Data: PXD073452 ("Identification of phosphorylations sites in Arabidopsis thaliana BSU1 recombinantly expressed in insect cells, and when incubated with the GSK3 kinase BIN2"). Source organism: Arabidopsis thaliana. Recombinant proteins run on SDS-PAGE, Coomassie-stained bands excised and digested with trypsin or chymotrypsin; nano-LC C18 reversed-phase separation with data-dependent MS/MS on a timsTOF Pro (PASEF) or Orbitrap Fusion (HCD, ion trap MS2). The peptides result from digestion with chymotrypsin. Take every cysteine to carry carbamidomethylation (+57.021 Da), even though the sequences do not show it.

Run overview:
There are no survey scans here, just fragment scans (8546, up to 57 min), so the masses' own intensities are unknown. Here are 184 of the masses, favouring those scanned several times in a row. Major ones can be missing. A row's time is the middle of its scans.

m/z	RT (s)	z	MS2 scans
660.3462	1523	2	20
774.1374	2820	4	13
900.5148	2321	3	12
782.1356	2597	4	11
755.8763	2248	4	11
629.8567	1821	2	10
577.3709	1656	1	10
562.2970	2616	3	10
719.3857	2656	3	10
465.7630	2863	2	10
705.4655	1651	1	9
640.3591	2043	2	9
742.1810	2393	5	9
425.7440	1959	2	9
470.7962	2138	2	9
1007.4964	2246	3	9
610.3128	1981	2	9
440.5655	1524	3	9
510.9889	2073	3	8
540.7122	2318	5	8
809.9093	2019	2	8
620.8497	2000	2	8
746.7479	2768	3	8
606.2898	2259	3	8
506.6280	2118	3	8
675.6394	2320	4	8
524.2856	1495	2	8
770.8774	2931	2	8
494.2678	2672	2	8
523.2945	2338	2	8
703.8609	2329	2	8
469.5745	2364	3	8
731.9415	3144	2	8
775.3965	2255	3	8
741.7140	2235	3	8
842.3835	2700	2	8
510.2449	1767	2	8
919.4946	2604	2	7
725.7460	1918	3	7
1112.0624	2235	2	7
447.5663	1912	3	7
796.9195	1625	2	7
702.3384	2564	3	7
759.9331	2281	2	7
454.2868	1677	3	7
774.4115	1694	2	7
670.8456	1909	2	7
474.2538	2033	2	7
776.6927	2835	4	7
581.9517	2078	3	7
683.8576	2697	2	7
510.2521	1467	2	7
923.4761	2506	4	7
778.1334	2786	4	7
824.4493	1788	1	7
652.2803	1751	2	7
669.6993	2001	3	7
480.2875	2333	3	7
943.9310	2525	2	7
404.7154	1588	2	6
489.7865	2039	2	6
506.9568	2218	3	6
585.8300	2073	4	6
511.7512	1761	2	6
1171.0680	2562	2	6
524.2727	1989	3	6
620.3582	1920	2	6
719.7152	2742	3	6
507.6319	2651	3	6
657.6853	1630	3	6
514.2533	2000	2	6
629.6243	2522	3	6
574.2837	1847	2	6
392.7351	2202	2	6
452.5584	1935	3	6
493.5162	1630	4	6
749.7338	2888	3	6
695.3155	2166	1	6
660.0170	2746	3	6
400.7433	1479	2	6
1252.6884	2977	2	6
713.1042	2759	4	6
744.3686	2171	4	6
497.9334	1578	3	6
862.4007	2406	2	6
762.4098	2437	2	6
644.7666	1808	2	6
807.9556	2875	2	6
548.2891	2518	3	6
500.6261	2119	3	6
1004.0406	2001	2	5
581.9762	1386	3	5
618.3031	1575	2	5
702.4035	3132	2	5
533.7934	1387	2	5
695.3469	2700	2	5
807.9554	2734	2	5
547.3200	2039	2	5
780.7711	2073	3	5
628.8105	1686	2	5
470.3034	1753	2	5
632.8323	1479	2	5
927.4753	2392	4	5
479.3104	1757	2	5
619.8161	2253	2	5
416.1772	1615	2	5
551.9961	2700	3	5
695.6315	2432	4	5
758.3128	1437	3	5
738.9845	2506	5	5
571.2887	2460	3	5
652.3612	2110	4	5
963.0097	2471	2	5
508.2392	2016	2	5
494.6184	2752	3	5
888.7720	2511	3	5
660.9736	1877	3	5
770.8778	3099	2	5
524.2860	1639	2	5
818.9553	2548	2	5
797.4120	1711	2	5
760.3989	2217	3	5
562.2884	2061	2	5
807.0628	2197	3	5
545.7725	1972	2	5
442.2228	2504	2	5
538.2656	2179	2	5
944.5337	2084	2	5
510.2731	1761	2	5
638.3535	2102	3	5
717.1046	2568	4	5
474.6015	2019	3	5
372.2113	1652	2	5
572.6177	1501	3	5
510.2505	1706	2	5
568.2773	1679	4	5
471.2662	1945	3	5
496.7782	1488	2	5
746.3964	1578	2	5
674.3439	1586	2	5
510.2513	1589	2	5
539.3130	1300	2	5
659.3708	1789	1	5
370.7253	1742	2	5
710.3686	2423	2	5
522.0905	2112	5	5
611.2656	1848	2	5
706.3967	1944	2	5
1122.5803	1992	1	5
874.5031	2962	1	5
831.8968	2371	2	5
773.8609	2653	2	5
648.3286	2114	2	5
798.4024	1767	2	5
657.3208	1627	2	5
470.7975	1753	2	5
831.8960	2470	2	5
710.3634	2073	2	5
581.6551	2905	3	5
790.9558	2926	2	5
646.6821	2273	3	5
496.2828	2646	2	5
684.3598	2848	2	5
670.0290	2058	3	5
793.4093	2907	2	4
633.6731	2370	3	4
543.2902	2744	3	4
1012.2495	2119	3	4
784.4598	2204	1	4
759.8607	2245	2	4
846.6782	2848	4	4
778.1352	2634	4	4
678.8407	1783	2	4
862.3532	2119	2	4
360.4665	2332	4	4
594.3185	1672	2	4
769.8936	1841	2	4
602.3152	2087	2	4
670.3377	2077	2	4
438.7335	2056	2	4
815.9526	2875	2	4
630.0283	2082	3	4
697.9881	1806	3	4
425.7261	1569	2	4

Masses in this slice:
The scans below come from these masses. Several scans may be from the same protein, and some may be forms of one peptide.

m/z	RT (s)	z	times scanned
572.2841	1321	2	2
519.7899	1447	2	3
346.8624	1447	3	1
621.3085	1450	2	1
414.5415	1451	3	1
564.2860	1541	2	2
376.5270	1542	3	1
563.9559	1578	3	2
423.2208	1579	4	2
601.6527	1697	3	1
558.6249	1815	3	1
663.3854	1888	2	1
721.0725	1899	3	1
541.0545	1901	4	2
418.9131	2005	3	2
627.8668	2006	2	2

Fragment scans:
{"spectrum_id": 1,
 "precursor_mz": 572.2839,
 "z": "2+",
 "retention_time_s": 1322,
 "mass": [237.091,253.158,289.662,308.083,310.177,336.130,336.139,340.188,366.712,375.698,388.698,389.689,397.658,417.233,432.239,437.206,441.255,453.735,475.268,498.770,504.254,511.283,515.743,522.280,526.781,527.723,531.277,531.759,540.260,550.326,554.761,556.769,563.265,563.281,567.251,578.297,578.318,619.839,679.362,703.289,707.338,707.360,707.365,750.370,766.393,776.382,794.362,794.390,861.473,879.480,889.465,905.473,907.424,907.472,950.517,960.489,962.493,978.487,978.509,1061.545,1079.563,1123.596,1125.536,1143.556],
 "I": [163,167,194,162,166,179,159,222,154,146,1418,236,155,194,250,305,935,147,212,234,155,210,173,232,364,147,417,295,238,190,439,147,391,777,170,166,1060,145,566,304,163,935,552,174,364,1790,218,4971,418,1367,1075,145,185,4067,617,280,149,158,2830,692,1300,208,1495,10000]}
Best hit: IRGNHESLAM(+15.99) [99%]
Explained peaks: y2 237.091, b5^2+ 289.662, b7-H2O^2+ 388.698, y4 437.206, b4 441.255, y9^2+ 515.743, parent-H2O^2+ 563.281, b5 578.318, a6 679.362, b6 707.360, a7 766.393, b7-H2O 776.382, b7 794.390, a8 879.480, b8-H2O 889.465, b8 907.472, a9 950.517, b9-H2O 960.489, b9 978.509, parent 1143.556

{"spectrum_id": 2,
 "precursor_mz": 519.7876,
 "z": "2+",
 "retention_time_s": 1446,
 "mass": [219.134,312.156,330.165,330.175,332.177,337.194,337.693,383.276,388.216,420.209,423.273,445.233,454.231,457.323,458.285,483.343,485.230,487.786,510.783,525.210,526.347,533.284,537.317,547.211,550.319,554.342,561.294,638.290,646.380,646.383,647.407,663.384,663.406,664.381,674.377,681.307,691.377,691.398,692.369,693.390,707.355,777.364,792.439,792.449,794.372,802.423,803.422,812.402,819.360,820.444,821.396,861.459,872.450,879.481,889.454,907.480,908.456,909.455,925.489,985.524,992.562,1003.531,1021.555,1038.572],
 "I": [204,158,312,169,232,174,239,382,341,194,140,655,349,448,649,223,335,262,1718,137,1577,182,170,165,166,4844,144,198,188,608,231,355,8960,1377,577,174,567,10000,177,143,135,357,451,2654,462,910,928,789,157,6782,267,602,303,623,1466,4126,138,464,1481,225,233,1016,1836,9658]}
Best hit: LIRGNHESL [99%]
Explained peaks: y2 219.134, y3-H2O 330.165, b6-H2O^2+ 337.194, b6-NH3^2+ 337.693, b3 383.276, b4-NH3 423.273, b8-H2O^2+ 445.233, y4 485.230, parent-H2O^2+ 510.783, a5 526.347, b5-NH3 537.317, b5 554.342, y6-H2O 638.290, a6 663.406, b6-NH3 674.377, b6 691.398, a7 792.449, b7-H2O 802.423, b7-NH3 803.422, y7 812.402, b7 820.444, a8 879.481, b8-H2O 889.454, b8 907.480, y8-NH3 908.456, y8 925.489, parent 1038.572

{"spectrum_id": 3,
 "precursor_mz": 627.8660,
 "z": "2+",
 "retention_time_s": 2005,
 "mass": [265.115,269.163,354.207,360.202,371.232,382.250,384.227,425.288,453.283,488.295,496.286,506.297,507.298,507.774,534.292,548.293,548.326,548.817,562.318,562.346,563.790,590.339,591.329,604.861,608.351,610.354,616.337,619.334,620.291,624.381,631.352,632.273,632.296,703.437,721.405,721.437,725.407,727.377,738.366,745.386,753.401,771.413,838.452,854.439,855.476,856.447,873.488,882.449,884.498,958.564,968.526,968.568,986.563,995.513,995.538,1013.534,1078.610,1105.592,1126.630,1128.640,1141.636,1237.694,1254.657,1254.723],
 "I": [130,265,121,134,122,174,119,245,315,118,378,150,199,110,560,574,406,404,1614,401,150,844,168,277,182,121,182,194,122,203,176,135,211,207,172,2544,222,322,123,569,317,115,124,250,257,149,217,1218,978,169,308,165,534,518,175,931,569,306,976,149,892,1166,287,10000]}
Best hit: KIEYPKNIHL [99%]
Explained peaks: y2 269.163, b3-NH3 354.207, b3 371.232, y3 382.250, internal-PKNI 453.283, y4 496.286, a4 506.297, b4 534.292, b9^2+ 562.318, internal-PKNIH 590.339, y5 624.381, b5 631.352, y6 721.437, b7-H2O 855.476, b7-NH3 856.447, b7 873.488, y7 884.498, b8-H2O 968.568, b8 986.563, y8-H2O 995.538, y8 1013.534, y9 1126.630, parent 1254.723

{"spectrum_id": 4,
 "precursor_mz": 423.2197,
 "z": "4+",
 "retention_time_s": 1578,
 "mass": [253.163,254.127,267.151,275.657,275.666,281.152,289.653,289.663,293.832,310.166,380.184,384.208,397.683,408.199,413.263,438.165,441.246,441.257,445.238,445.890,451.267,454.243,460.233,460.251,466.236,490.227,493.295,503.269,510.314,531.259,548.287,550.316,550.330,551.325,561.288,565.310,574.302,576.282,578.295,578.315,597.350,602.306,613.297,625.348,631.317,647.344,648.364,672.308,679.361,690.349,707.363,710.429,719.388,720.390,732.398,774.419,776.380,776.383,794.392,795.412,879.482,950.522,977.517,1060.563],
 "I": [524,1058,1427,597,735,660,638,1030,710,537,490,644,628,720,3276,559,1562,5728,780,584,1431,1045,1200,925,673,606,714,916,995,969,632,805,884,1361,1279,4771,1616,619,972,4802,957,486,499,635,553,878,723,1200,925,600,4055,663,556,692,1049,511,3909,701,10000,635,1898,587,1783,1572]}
Compared with scan 1, the neutral mass is about 546.30 Da heavier. Shared peaks include scan 1's b4, b5, b5^2+, b6 and b7.
Best hit: IRGNHESLAM(+15.99)NRIY [99%]
Explained peaks: b2-NH3 253.163, b5-NH3^2+ 281.152, b5^2+ 289.663, a4 413.263, b4 441.257, b8-H2O^2+ 445.238, y3 451.267, b8^2+ 454.243, y4-NH3 548.287, b5-NH3 561.288, y4 565.310, b5 578.315, a6 679.361, b6 707.363, y6-CH4SO 719.388, b7-H2O 776.380, b7 794.392

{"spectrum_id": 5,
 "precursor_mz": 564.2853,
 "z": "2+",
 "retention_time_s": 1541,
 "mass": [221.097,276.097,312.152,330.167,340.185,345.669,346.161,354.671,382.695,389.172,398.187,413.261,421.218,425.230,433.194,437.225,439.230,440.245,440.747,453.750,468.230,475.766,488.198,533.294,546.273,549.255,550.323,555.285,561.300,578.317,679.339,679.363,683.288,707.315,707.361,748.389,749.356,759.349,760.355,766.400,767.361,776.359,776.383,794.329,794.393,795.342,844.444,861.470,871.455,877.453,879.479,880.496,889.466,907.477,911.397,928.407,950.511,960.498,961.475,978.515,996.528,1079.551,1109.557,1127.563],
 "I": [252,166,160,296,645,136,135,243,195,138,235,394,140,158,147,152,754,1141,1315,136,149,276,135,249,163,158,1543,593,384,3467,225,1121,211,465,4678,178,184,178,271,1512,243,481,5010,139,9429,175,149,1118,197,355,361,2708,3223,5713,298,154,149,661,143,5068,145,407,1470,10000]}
Compared with scan 1, this peptide measures about 16.00 Da lighter. The peaks in common include that scan's b5, b6, b7, b8 and b9. Moved by the same mass: scan 1's y2 to 221.097.
Best hit: IRGNHESLAM [99%]
Explained peaks: y2 221.097, internal-ESL 330.167, b6-NH3^2+ 345.669, a5 550.323, parent-H2O^2+ 555.285, b5 578.317, a6 679.363, b6 707.361, a7 766.400, b7-H2O 776.383, b7 794.393, a8 879.479, b8-H2O 889.466, b8 907.477, b9-H2O 960.498, b9 978.515, parent 1127.563

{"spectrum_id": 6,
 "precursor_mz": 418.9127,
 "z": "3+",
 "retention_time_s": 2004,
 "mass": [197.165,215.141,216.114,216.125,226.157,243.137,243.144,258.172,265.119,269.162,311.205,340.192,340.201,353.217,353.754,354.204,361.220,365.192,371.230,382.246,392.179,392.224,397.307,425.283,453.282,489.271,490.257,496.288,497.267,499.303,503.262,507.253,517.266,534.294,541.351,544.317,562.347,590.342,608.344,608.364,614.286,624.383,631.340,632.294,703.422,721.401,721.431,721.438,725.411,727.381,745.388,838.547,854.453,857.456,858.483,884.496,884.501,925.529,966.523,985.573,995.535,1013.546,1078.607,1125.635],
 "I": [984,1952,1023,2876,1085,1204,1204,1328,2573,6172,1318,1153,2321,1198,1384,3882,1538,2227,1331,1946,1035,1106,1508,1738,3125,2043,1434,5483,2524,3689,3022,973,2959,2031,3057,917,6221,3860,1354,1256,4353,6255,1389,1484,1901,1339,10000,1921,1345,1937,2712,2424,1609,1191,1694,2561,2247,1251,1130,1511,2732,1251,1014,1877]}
Same neutral mass as scan 3, at another charge and at about the same time. Shared peaks include that scan's b4, y2, y3, y4, y5, y6, y7 and y8.
Best hit: KIEYPKNIHL [99%]
Explained peaks: y2 269.162, internal-PKN 340.201, b3-H2O 353.217, b3-NH3 354.204, y6^2+ 361.220, internal-NIH 365.192, b3 371.230, y3 382.246, internal-PKNI 453.282, y4 496.288, internal-YPKN 503.262, b4-NH3 517.266, b4 534.294, internal-PKNIH 590.342, y5 624.383, y6 721.438, y7 884.501, y8-H2O 995.535, y8 1013.546

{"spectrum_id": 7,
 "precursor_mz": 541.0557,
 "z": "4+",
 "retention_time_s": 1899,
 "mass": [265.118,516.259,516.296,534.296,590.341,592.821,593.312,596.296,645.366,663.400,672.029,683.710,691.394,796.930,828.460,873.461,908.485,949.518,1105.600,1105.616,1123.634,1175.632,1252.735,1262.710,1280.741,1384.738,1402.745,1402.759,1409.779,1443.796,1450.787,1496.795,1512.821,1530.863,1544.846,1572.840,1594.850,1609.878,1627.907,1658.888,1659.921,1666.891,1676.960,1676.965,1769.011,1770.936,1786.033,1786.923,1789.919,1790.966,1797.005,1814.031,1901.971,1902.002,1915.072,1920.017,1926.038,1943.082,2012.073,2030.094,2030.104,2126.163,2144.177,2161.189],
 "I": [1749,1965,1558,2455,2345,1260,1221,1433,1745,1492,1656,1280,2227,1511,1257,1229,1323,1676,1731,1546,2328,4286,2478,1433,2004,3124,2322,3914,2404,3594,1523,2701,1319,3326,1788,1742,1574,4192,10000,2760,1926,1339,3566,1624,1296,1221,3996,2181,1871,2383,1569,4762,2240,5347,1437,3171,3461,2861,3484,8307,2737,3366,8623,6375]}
Compared with scan 3, the neutral mass is about 906.48 Da heavier. Shared peaks include scan 3's b4. Shifted by that mass: that scan's y2 to 1175.632 (y10 here), y4 to 1402.759 (y12 here), y5 to 1530.863 (y13 here), y6 to 1627.907 (y14 here), y7 to 1790.966 (y15 here).
Best hit: KIEYPKNIHLIRGNHESL [99%]
Explained peaks: b4 534.296, internal-PKNIH 590.341, b9-H2O 1105.616, b9 1123.634, y10 1175.632, y12-H2O 1384.738, y12 1402.759, y13-H2O 1512.821, y13 1530.863, y14-H2O 1609.878, y14 1627.907, b14-NH3 1659.921, b14 1676.960, a15 1786.033, y15 1790.966, b15-NH3 1797.005, b15 1814.031, y16-H2O 1902.002, a16 1915.072, y16 1920.017, b16-NH3 1926.038, b16 1943.082, b17-H2O 2012.073, b17 2030.094, parent 2161.189

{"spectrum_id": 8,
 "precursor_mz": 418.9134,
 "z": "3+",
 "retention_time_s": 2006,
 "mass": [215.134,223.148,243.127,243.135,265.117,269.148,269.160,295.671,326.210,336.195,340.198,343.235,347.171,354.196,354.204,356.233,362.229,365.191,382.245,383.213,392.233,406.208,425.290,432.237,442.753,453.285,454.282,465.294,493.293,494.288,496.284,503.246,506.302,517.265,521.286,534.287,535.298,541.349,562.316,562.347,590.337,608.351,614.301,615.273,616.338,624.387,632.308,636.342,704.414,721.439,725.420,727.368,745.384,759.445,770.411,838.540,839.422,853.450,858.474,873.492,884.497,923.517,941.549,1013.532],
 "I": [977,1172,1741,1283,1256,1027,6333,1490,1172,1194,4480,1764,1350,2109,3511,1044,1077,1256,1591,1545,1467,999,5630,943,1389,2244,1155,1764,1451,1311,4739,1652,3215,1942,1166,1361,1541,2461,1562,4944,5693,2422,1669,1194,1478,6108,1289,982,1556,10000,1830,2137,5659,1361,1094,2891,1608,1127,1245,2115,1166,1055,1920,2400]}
The same neutral mass as scan 3, in a different charge state and at about the same time. The peaks in common include that scan's b9^2+, y2, y3, y4, y5, y6, y7 and y8.
Best hit: KIEYPKNIHL [99%]
Explained peaks: y2 269.160, internal-PKN 340.198, a3 343.235, b3-NH3 354.204, internal-NIH 365.191, y3 382.245, y7^2+ 442.753, internal-PKNI 453.285, y4 496.284, internal-IEYP 503.246, b4-NH3 517.265, b4 534.287, b9^2+ 562.316, internal-PKNIH 590.337, y5 624.387, y6-NH3 704.414, y6 721.439, b6 759.445, b7 873.492, y7 884.497, y8 1013.532

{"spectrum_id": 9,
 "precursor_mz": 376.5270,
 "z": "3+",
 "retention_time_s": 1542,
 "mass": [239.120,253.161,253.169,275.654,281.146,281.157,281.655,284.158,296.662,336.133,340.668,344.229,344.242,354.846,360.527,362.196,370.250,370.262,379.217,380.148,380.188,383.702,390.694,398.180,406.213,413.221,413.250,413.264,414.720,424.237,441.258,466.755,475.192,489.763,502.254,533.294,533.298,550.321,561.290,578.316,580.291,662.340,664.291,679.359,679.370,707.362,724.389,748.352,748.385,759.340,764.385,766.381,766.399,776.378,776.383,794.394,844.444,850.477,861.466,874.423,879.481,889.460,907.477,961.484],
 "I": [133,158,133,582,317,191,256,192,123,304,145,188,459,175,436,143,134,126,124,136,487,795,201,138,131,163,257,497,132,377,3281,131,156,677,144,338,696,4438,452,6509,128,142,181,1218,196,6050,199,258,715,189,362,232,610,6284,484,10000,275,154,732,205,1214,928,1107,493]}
The same neutral mass as scan 5, in a different charge state and at about the same time. The peaks in common include that scan's b5, b6, b7 and b8.
Best hit: IRGNHESLAM [99%]
Explained peaks: b2-NH3 253.169, b5-NH3^2+ 281.146, a4 413.264, b4-NH3 424.237, b4 441.258, b9^2+ 489.763, a5 550.321, b5-NH3 561.290, b5 578.316, a6 679.370, b6 707.362, a7 766.399, b7-H2O 776.378, b7 794.394, a8 879.481, b8-H2O 889.460, b8 907.477, b9-NH3 961.484

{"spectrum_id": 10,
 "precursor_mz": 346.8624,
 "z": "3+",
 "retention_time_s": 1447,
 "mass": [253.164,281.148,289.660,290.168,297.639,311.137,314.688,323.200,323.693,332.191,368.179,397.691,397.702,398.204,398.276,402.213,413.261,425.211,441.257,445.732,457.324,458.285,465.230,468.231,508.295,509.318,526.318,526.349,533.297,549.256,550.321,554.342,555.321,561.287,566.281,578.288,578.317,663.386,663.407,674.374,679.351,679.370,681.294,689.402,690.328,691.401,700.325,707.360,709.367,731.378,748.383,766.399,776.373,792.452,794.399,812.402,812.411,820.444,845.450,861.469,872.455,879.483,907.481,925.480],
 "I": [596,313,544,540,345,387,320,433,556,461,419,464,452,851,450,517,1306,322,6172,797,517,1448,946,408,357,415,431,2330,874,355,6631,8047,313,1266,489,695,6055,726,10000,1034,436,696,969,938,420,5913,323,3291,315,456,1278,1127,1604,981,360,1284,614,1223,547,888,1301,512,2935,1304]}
Same neutral mass as scan 2, at another charge and at about the same time. The peaks in common include that scan's b5, b6, b7, b8, y7 and y8.
Best hit: LIRGNHESL [99%]
Explained peaks: y7-H2O^2+ 397.702, b7-NH3^2+ 402.213, internal-IRGN 441.257, b8-NH3^2+ 445.732, internal-RGNH 465.230, a5 526.349, b5 554.342, a6 663.407, b6-NH3 674.374, b6 691.401, a7 792.452, y7-H2O 794.399, y7 812.402, b7 820.444, a8 879.483, b8 907.481, y8 925.480

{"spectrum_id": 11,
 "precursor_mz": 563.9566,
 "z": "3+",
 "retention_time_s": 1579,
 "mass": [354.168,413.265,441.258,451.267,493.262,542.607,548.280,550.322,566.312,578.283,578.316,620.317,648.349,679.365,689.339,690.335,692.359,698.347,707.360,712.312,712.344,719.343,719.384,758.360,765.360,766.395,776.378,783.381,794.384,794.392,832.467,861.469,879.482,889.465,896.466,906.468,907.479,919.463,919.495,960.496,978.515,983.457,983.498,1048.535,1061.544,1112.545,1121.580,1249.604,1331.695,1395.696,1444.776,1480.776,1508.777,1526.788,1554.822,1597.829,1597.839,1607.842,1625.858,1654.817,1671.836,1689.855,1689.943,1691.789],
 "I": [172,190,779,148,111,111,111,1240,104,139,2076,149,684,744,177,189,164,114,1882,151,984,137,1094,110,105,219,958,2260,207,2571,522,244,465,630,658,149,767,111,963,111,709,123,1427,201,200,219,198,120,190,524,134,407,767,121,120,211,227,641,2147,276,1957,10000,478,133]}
The same neutral mass as scan 4, in a different charge state and at about the same time. Recurring here: that scan's b4, b5, b6, b7 and y3.
Best hit: IRGNHESLAM(+15.99)NRIY [99%]
Explained peaks: a4 413.265, b4 441.258, y3 451.267, y4-NH3 548.280, a5 550.322, b5 578.316, y5-CH4SO 648.349, a6 679.365, b6-NH3 690.335, b12^2+ 698.347, b6 707.360, y5 712.344, y6-CH4SO 719.384, a7 766.395, b7-H2O 776.378, y6 783.381, b7 794.392, y7-CH4SO 832.467, a8 879.482, b8-H2O 889.465, y7 896.466, b8 907.479, y8-CH4SO 919.495, b9-H2O 960.496, b9 978.515, y8 983.498, b10-CH4SO 1061.544, y9 1112.545, y10 1249.604, b12-CH4SO 1331.695, b12 1395.696, b13-CH4SO 1444.776, a13 1480.776, b13 1508.777, parent 1689.855

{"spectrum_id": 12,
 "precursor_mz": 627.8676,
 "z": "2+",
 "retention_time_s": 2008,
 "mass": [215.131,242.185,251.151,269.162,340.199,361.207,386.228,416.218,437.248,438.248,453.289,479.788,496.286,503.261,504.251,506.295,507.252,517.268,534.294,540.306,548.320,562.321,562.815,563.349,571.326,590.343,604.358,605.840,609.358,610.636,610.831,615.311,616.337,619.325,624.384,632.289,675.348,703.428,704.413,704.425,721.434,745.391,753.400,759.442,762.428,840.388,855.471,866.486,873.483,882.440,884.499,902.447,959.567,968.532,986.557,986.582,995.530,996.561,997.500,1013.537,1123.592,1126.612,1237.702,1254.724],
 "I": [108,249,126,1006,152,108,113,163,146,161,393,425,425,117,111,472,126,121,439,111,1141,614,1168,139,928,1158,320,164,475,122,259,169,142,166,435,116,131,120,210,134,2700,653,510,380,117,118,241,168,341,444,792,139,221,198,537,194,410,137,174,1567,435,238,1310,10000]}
The same neutral mass as scan 8, in a different charge state and at about the same time. Shared peaks include scan 8's b7, b9^2+, y2, y4, y5, y6, y7 and y8.
Best hit: KIEYPKNIHL [99%]
Explained peaks: b2 242.185, y2-H2O 251.151, y2 269.162, internal-PKN 340.199, b7^2+ 437.248, y4 496.286, internal-YPKN 503.261, a4 506.295, b4-NH3 517.268, b4 534.294, b9^2+ 562.321, internal-PKNIH 590.343, y5 624.384, y6-NH3 704.413, y6 721.434, b6 759.442, b7-H2O 855.471, b7 873.483, y7 884.499, b8 986.557, y8-H2O 995.530, y8 1013.537, y9 1126.612, parent 1254.724

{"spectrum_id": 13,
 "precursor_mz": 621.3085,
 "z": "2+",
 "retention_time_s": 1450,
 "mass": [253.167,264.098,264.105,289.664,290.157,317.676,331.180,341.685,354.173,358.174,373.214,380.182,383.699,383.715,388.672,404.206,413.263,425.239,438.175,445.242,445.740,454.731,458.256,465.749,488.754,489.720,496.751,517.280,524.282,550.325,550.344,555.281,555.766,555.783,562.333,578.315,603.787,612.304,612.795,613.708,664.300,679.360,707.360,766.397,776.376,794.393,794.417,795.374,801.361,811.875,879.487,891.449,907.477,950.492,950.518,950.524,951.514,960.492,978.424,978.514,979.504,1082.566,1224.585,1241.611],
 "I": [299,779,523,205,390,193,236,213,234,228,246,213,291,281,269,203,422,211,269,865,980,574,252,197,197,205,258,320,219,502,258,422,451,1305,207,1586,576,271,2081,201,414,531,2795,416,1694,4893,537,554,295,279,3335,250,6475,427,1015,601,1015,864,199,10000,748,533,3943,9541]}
Against scan 9, this peptide measures about 114.04 Da heavier. The peaks in common include that scan's b5, b6, b7 and b8.
Best hit: IRGNHESLAMN [99%]
Explained peaks: b2-NH3 253.167, b5^2+ 289.664, internal-GNHE 438.175, b8-H2O^2+ 445.242, b8-H2O^2+ 13C 445.740, a5 550.325, b10^2+ 555.281, y10-H2O^2+ 555.766, b5 578.315, parent-H2O^2+ 612.304, parent-NH3^2+ 612.795, y6 664.300, b6 707.360, a7 766.397, b7-H2O 776.376, b7 794.393, y7 801.361, a8 879.487, b8 907.477, a9 950.518, a9 13C 951.514, b9 978.514, parent 1241.611

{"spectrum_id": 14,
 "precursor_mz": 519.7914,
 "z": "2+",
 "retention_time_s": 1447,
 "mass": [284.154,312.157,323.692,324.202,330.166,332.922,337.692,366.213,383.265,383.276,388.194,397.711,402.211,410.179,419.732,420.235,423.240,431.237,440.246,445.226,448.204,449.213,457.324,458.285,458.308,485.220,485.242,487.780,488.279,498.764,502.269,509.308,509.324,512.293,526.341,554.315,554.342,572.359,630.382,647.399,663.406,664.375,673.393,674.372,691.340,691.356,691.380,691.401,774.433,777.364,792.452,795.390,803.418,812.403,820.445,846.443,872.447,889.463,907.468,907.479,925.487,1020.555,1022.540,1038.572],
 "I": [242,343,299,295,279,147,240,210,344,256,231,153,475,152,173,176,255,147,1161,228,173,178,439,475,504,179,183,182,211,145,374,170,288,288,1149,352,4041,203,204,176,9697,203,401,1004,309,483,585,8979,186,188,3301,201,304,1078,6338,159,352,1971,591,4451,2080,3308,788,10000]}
Same neutral mass as scan 10, in a different charge state and at about the same time. The peaks in common include that scan's b5, b6, b7, b8, y7 and y8.
Best hit: LIRGNHESL [99%]
Explained peaks: y3-H2O 330.166, b6-NH3^2+ 337.692, b3 383.276, b7-NH3^2+ 402.211, y4 485.242, b5 554.342, a6 663.406, b6-H2O 673.393, b6-NH3 674.372, b6 691.401, a7 792.452, b7-NH3 803.418, y7 812.403, b7 820.445, b8-H2O 889.463, b8 907.479, y8 925.487, parent 1038.572

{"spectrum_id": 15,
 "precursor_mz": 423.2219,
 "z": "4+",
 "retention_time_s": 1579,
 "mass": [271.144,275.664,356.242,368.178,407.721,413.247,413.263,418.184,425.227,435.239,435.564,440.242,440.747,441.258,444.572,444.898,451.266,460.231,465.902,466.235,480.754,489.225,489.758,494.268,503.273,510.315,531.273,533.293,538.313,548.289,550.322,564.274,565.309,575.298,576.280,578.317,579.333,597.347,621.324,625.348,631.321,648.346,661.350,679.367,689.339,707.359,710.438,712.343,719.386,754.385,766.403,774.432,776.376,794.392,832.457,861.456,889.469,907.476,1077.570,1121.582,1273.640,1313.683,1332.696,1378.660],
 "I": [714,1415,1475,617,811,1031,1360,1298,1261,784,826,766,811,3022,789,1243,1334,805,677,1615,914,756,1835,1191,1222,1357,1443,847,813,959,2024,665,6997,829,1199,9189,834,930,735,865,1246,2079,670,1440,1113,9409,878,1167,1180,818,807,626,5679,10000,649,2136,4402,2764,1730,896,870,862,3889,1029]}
Same precursor as scan 4 and at about the same time. The peaks in common include that scan's b4, b5, b6, b7, y3 and y4.
Best hit: IRGNHESLAM(+15.99)NRIY [99%]
Explained peaks: a4 413.263, internal-M(+15.99)NR 418.184, b4 441.258, y3 451.266, b12^3+ 465.902, b9-H2O^2+ 480.754, internal-AM(+15.99)NR 489.225, b9^2+ 489.758, internal-M(+15.99)NRI 531.273, y4-NH3 548.289, a5 550.322, y4 565.309, b5 578.317, y5-CH4SO 648.346, a6 679.367, b6 707.359, y5 712.343, y6-CH4SO 719.386, b7-H2O 776.376, b7 794.392, b8-H2O 889.469, b8 907.476, b12-NH3 1378.660

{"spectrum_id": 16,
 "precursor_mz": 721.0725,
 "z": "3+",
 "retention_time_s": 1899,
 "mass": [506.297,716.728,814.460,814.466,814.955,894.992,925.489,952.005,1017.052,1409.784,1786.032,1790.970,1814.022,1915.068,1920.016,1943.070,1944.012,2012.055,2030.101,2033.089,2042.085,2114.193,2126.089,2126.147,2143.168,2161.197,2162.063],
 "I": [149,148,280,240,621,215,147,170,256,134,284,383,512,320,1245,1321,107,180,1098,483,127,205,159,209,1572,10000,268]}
The same neutral mass as scan 7, at another charge and at about the same time. The peaks in common include that scan's b15, b16, b17, y15 and y16.
Best hit: KIEYPKNIHLIRGNHESL [90%]
Explained peaks: y14^2+ 814.460, y8 925.489, y16-NH3^2+ 952.005, y17^2+ 1017.052, a15 1786.032, y15 1790.970, b15 1814.022, a16 1915.068, y16 1920.016, b16 1943.070, b17 2030.101, y17 2033.089, parent 2161.197

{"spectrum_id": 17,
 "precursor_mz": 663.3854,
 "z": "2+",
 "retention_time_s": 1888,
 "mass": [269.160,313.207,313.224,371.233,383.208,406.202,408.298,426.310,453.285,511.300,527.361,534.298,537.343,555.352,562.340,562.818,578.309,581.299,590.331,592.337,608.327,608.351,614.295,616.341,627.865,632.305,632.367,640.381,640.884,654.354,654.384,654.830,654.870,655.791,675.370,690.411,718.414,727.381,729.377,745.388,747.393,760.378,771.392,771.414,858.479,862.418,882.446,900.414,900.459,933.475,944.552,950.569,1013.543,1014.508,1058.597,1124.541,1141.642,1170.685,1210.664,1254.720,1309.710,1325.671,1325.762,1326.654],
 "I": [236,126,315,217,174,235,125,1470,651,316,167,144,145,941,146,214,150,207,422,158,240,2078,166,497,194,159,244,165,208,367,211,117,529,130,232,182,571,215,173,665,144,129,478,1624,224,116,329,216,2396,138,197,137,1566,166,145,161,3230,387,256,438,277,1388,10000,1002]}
Best hit: ALKIEYPKNIH [99%]
Explained peaks: y2 269.160, b3 313.224, internal-KIE 371.233, y3 383.208, b4-H2O 408.298, b4 426.310, internal-PKNI 453.285, y4 511.300, b5-H2O 537.343, b5 555.352, y9-NH3^2+ 562.818, y5 608.351, y10^2+ 627.865, parent-H2O^2+ 654.384, parent-NH3^2+ 654.870, b6 718.414, y6 771.414, y7-H2O 882.446, y7 900.459, y8 1013.543, y9 1141.642, b10 1170.685, y10 1254.720, parent 1325.762

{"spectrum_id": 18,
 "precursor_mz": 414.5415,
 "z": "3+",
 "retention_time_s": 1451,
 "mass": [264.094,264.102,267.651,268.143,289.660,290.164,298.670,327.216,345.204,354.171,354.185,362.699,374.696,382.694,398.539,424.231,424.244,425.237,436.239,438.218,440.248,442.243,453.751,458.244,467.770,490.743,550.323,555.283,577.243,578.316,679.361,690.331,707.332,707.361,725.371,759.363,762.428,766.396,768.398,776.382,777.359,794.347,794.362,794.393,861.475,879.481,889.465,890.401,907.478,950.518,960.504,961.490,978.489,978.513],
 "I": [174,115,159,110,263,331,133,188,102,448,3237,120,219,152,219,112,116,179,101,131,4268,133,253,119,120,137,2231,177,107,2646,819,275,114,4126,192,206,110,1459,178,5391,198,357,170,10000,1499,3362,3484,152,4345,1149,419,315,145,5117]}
The same neutral mass as scan 13, in a different charge state and at about the same time. Shared peaks include scan 13's b5, b5^2+, b6, b7, b8, b9 and b10^2+.
Best hit: IRGNHESLAMN [99%]
Explained peaks: y2 264.102, b5^2+ 289.660, b3 327.216, b6^2+ 354.185, b4-NH3 424.231, a5 550.323, b10^2+ 555.283, b5 578.316, b6-NH3 690.331, b6 707.361, a7 766.396, b7-H2O 776.382, b7-NH3 777.359, b7 794.393, a8 879.481, b8-H2O 889.465, b8 907.478, a9 950.518, b9-H2O 960.504, b9-NH3 961.490, b9 978.513

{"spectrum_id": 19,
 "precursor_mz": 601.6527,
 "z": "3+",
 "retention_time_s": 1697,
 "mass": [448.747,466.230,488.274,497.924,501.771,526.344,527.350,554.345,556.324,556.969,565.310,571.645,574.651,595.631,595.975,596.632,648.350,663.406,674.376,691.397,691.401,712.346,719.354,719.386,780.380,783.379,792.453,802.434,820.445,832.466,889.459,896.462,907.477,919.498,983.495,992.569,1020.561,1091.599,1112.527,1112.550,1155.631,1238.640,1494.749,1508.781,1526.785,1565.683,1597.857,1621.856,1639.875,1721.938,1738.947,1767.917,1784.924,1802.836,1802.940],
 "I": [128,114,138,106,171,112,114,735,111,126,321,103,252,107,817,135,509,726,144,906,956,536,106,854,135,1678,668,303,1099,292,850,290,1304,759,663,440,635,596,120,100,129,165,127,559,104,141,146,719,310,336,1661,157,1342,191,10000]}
Relative to scan 15, this peptide measures about 113.08 Da heavier. The peaks in common include scan 15's y4 and y5. Shifted by that mass: scan 15's b4 to 554.345 (b5 here), b5 to 691.401 (b6 here), b6 to 820.445 (b7 here), b7 to 907.477 (b8 here), b8 to 1020.561 (b9 here).
Best hit: LIRGNHESLAM(+15.99)NRIY [99%]
Explained peaks: a5 526.344, b5 554.345, y4 565.310, parent-NH3^3+ 595.975, y5-CH4SO 648.350, a6 663.406, b6-NH3 674.376, b6 691.401, y5 712.346, y6-CH4SO 719.386, y13-NH3^2+ 780.380, y6 783.379, a7 792.453, b7-H2O 802.434, b7 820.445, y7-CH4SO 832.466, b8-H2O 889.459, y7 896.462, b8 907.477, y8-CH4SO 919.498, y8 983.495, a9 992.569, b9 1020.561, b10 1091.599, y9 1112.550, b11 1238.640, b13 1508.781, b14 1621.856, parent 1802.940

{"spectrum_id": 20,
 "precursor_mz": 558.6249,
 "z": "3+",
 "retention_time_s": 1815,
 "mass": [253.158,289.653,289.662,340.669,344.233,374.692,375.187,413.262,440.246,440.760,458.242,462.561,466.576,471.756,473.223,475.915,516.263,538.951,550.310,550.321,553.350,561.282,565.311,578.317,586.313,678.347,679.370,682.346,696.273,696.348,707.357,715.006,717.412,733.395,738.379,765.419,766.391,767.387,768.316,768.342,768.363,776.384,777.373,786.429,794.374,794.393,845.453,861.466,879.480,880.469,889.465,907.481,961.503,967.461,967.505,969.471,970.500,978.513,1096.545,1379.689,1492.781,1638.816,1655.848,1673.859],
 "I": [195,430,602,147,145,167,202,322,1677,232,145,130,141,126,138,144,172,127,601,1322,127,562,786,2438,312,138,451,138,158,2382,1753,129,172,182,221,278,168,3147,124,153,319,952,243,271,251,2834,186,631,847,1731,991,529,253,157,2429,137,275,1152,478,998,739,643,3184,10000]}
Against scan 11, the neutral mass is about 16.00 Da lighter. Recurring here: scan 11's b5, b6, b7, b8 and b9. Moved by the same mass: that scan's b12 to 1379.689, b13 to 1492.781, y5 to 696.348, y6 to 767.387, y7 to 880.469.
Best hit: IRGNHESLAMNRIY [99%]
Explained peaks: b5^2+ 289.662, a5 550.321, b5-NH3 561.282, y4 565.311, b5 578.317, y5 696.348, b6 707.357, b13-NH3^2+ 738.379, a7 766.391, y6 767.387, b7-H2O 776.384, b7-NH3 777.373, b7 794.393, a8 879.480, y7 880.469, b8-H2O 889.465, b8 907.481, y8 967.505, b9 978.513, y9 1096.545, b12 1379.689, b13 1492.781, parent 1673.859

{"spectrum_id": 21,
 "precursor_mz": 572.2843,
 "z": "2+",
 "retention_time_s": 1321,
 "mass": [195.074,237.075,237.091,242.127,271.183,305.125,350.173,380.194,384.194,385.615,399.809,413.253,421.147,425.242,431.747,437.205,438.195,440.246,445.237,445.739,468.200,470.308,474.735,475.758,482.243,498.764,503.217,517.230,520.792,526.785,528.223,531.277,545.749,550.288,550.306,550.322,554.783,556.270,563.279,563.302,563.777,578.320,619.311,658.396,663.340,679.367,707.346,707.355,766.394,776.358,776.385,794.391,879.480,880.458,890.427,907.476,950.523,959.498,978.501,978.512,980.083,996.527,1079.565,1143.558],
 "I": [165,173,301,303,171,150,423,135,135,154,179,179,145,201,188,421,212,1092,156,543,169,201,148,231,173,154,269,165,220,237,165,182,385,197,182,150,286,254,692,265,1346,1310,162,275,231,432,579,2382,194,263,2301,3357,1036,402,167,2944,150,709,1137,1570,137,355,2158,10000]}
Same precursor as scan 1 and at about the same time. Shared peaks include that scan's b5, b6, b7, b8, b9, y2 and y4.
Best hit: IRGNHESLAM(+15.99) [99%]
Explained peaks: y2 237.091, y3 350.173, y4 437.205, b8-H2O^2+ 445.237, a5 550.322, parent-H2O^2+ 563.279, parent-NH3^2+ 563.777, b5 578.320, a6 679.367, b6 707.355, a7 766.394, b7-H2O 776.385, b7 794.391, a8 879.480, b8 907.476, a9 950.523, b9 978.512, parent 1143.558

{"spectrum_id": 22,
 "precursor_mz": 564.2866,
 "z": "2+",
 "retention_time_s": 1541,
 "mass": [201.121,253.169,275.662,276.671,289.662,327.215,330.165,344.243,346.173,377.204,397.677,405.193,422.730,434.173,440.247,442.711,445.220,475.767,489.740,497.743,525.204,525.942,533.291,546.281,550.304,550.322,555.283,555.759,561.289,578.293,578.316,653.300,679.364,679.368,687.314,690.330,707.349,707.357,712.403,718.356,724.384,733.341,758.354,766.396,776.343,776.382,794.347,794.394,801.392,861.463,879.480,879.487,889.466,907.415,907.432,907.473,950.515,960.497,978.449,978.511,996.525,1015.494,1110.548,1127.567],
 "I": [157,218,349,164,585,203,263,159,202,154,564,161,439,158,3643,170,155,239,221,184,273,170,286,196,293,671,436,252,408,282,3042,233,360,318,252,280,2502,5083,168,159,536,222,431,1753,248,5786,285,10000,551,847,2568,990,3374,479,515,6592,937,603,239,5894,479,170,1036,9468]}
The same neutral mass as scan 9, in a different charge state and at about the same time. Recurring here: scan 9's b5, b6, b7 and b8.
Best hit: IRGNHESLAM [99%]
Explained peaks: internal-SL 201.121, b2-NH3 253.169, b5^2+ 289.662, b3 327.215, internal-ESL 330.165, a5 550.322, parent-H2O^2+ 555.283, b5-NH3 561.289, b5 578.316, a6 679.364, y6 687.314, b6-NH3 690.330, b6 707.357, a7 766.396, b7-H2O 776.382, b7 794.394, a8 879.480, b8-H2O 889.466, b8 907.473, a9 950.515, b9-H2O 960.497, b9 978.511, parent 1127.567

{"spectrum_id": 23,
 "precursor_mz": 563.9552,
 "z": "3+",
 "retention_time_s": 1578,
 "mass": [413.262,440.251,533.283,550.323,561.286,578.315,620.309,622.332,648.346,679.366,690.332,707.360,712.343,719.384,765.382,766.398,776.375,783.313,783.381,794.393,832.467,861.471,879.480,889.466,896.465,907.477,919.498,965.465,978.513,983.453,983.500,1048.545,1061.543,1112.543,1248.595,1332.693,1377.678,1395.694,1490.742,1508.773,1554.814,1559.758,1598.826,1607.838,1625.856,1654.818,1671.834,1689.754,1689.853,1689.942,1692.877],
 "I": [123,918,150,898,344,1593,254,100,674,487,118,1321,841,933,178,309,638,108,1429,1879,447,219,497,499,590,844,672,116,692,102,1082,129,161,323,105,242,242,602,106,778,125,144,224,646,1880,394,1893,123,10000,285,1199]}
The same precursor as scan 11 and at about the same time. Recurring here: scan 11's b9, b12, b13, y5, y6, y7, y8 and y9.
Best hit: IRGNHESLAM(+15.99)NRIY [99%]
Explained peaks: a5 550.323, b5-NH3 561.286, b5 578.315, y5-CH4SO 648.346, a6 679.366, b6-NH3 690.332, b6 707.360, y5 712.343, y6-CH4SO 719.384, a7 766.398, b7-H2O 776.375, y6 783.381, b7 794.393, y7-CH4SO 832.467, a8 879.480, b8-H2O 889.466, y7 896.465, b8 907.477, y8-CH4SO 919.498, b9 978.513, y8 983.500, y9-CH4SO 1048.545, y9 1112.543, b12-H2O 1377.678, b12 1395.694, b13 1508.773, y13-NH3 1559.758, parent 1689.853

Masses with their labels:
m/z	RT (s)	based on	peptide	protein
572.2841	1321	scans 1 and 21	IRGNHESLAM(+15.99)	BSU1
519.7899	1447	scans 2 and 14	LIRGNHESL	BSU1
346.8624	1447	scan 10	LIRGNHESL	BSU1
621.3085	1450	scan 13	IRGNHESLAMN	BSU1
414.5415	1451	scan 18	IRGNHESLAMN	BSU1
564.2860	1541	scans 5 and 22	IRGNHESLAM	BSU1
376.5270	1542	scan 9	IRGNHESLAM	BSU1
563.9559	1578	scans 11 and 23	IRGNHESLAM(+15.99)NRIY	BSU1
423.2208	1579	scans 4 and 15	IRGNHESLAM(+15.99)NRIY	BSU1
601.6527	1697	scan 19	LIRGNHESLAM(+15.99)NRIY	BSU1
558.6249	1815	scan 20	IRGNHESLAMNRIY	BSU1
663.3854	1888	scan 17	ALKIEYPKNIH	BSU1
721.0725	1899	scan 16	KIEYPKNIHLIRGNHESL	BSU1
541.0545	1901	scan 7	KIEYPKNIHLIRGNHESL	BSU1
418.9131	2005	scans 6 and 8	KIEYPKNIHL	BSU1
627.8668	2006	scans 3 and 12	KIEYPKNIHL	BSU1

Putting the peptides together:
- Scans 1, 2, 3, 4, 5, 6, 7, 8, 9, 10, 11, 12, 13, 14, 15, 16, 17, 18, 19, 20, 21, 22 and 23: 8 peptides of Serine/threonine-protein phosphatase BSU1 (BSU1, Q9LR78). These scans cover residues 561-586 of its 793 residues.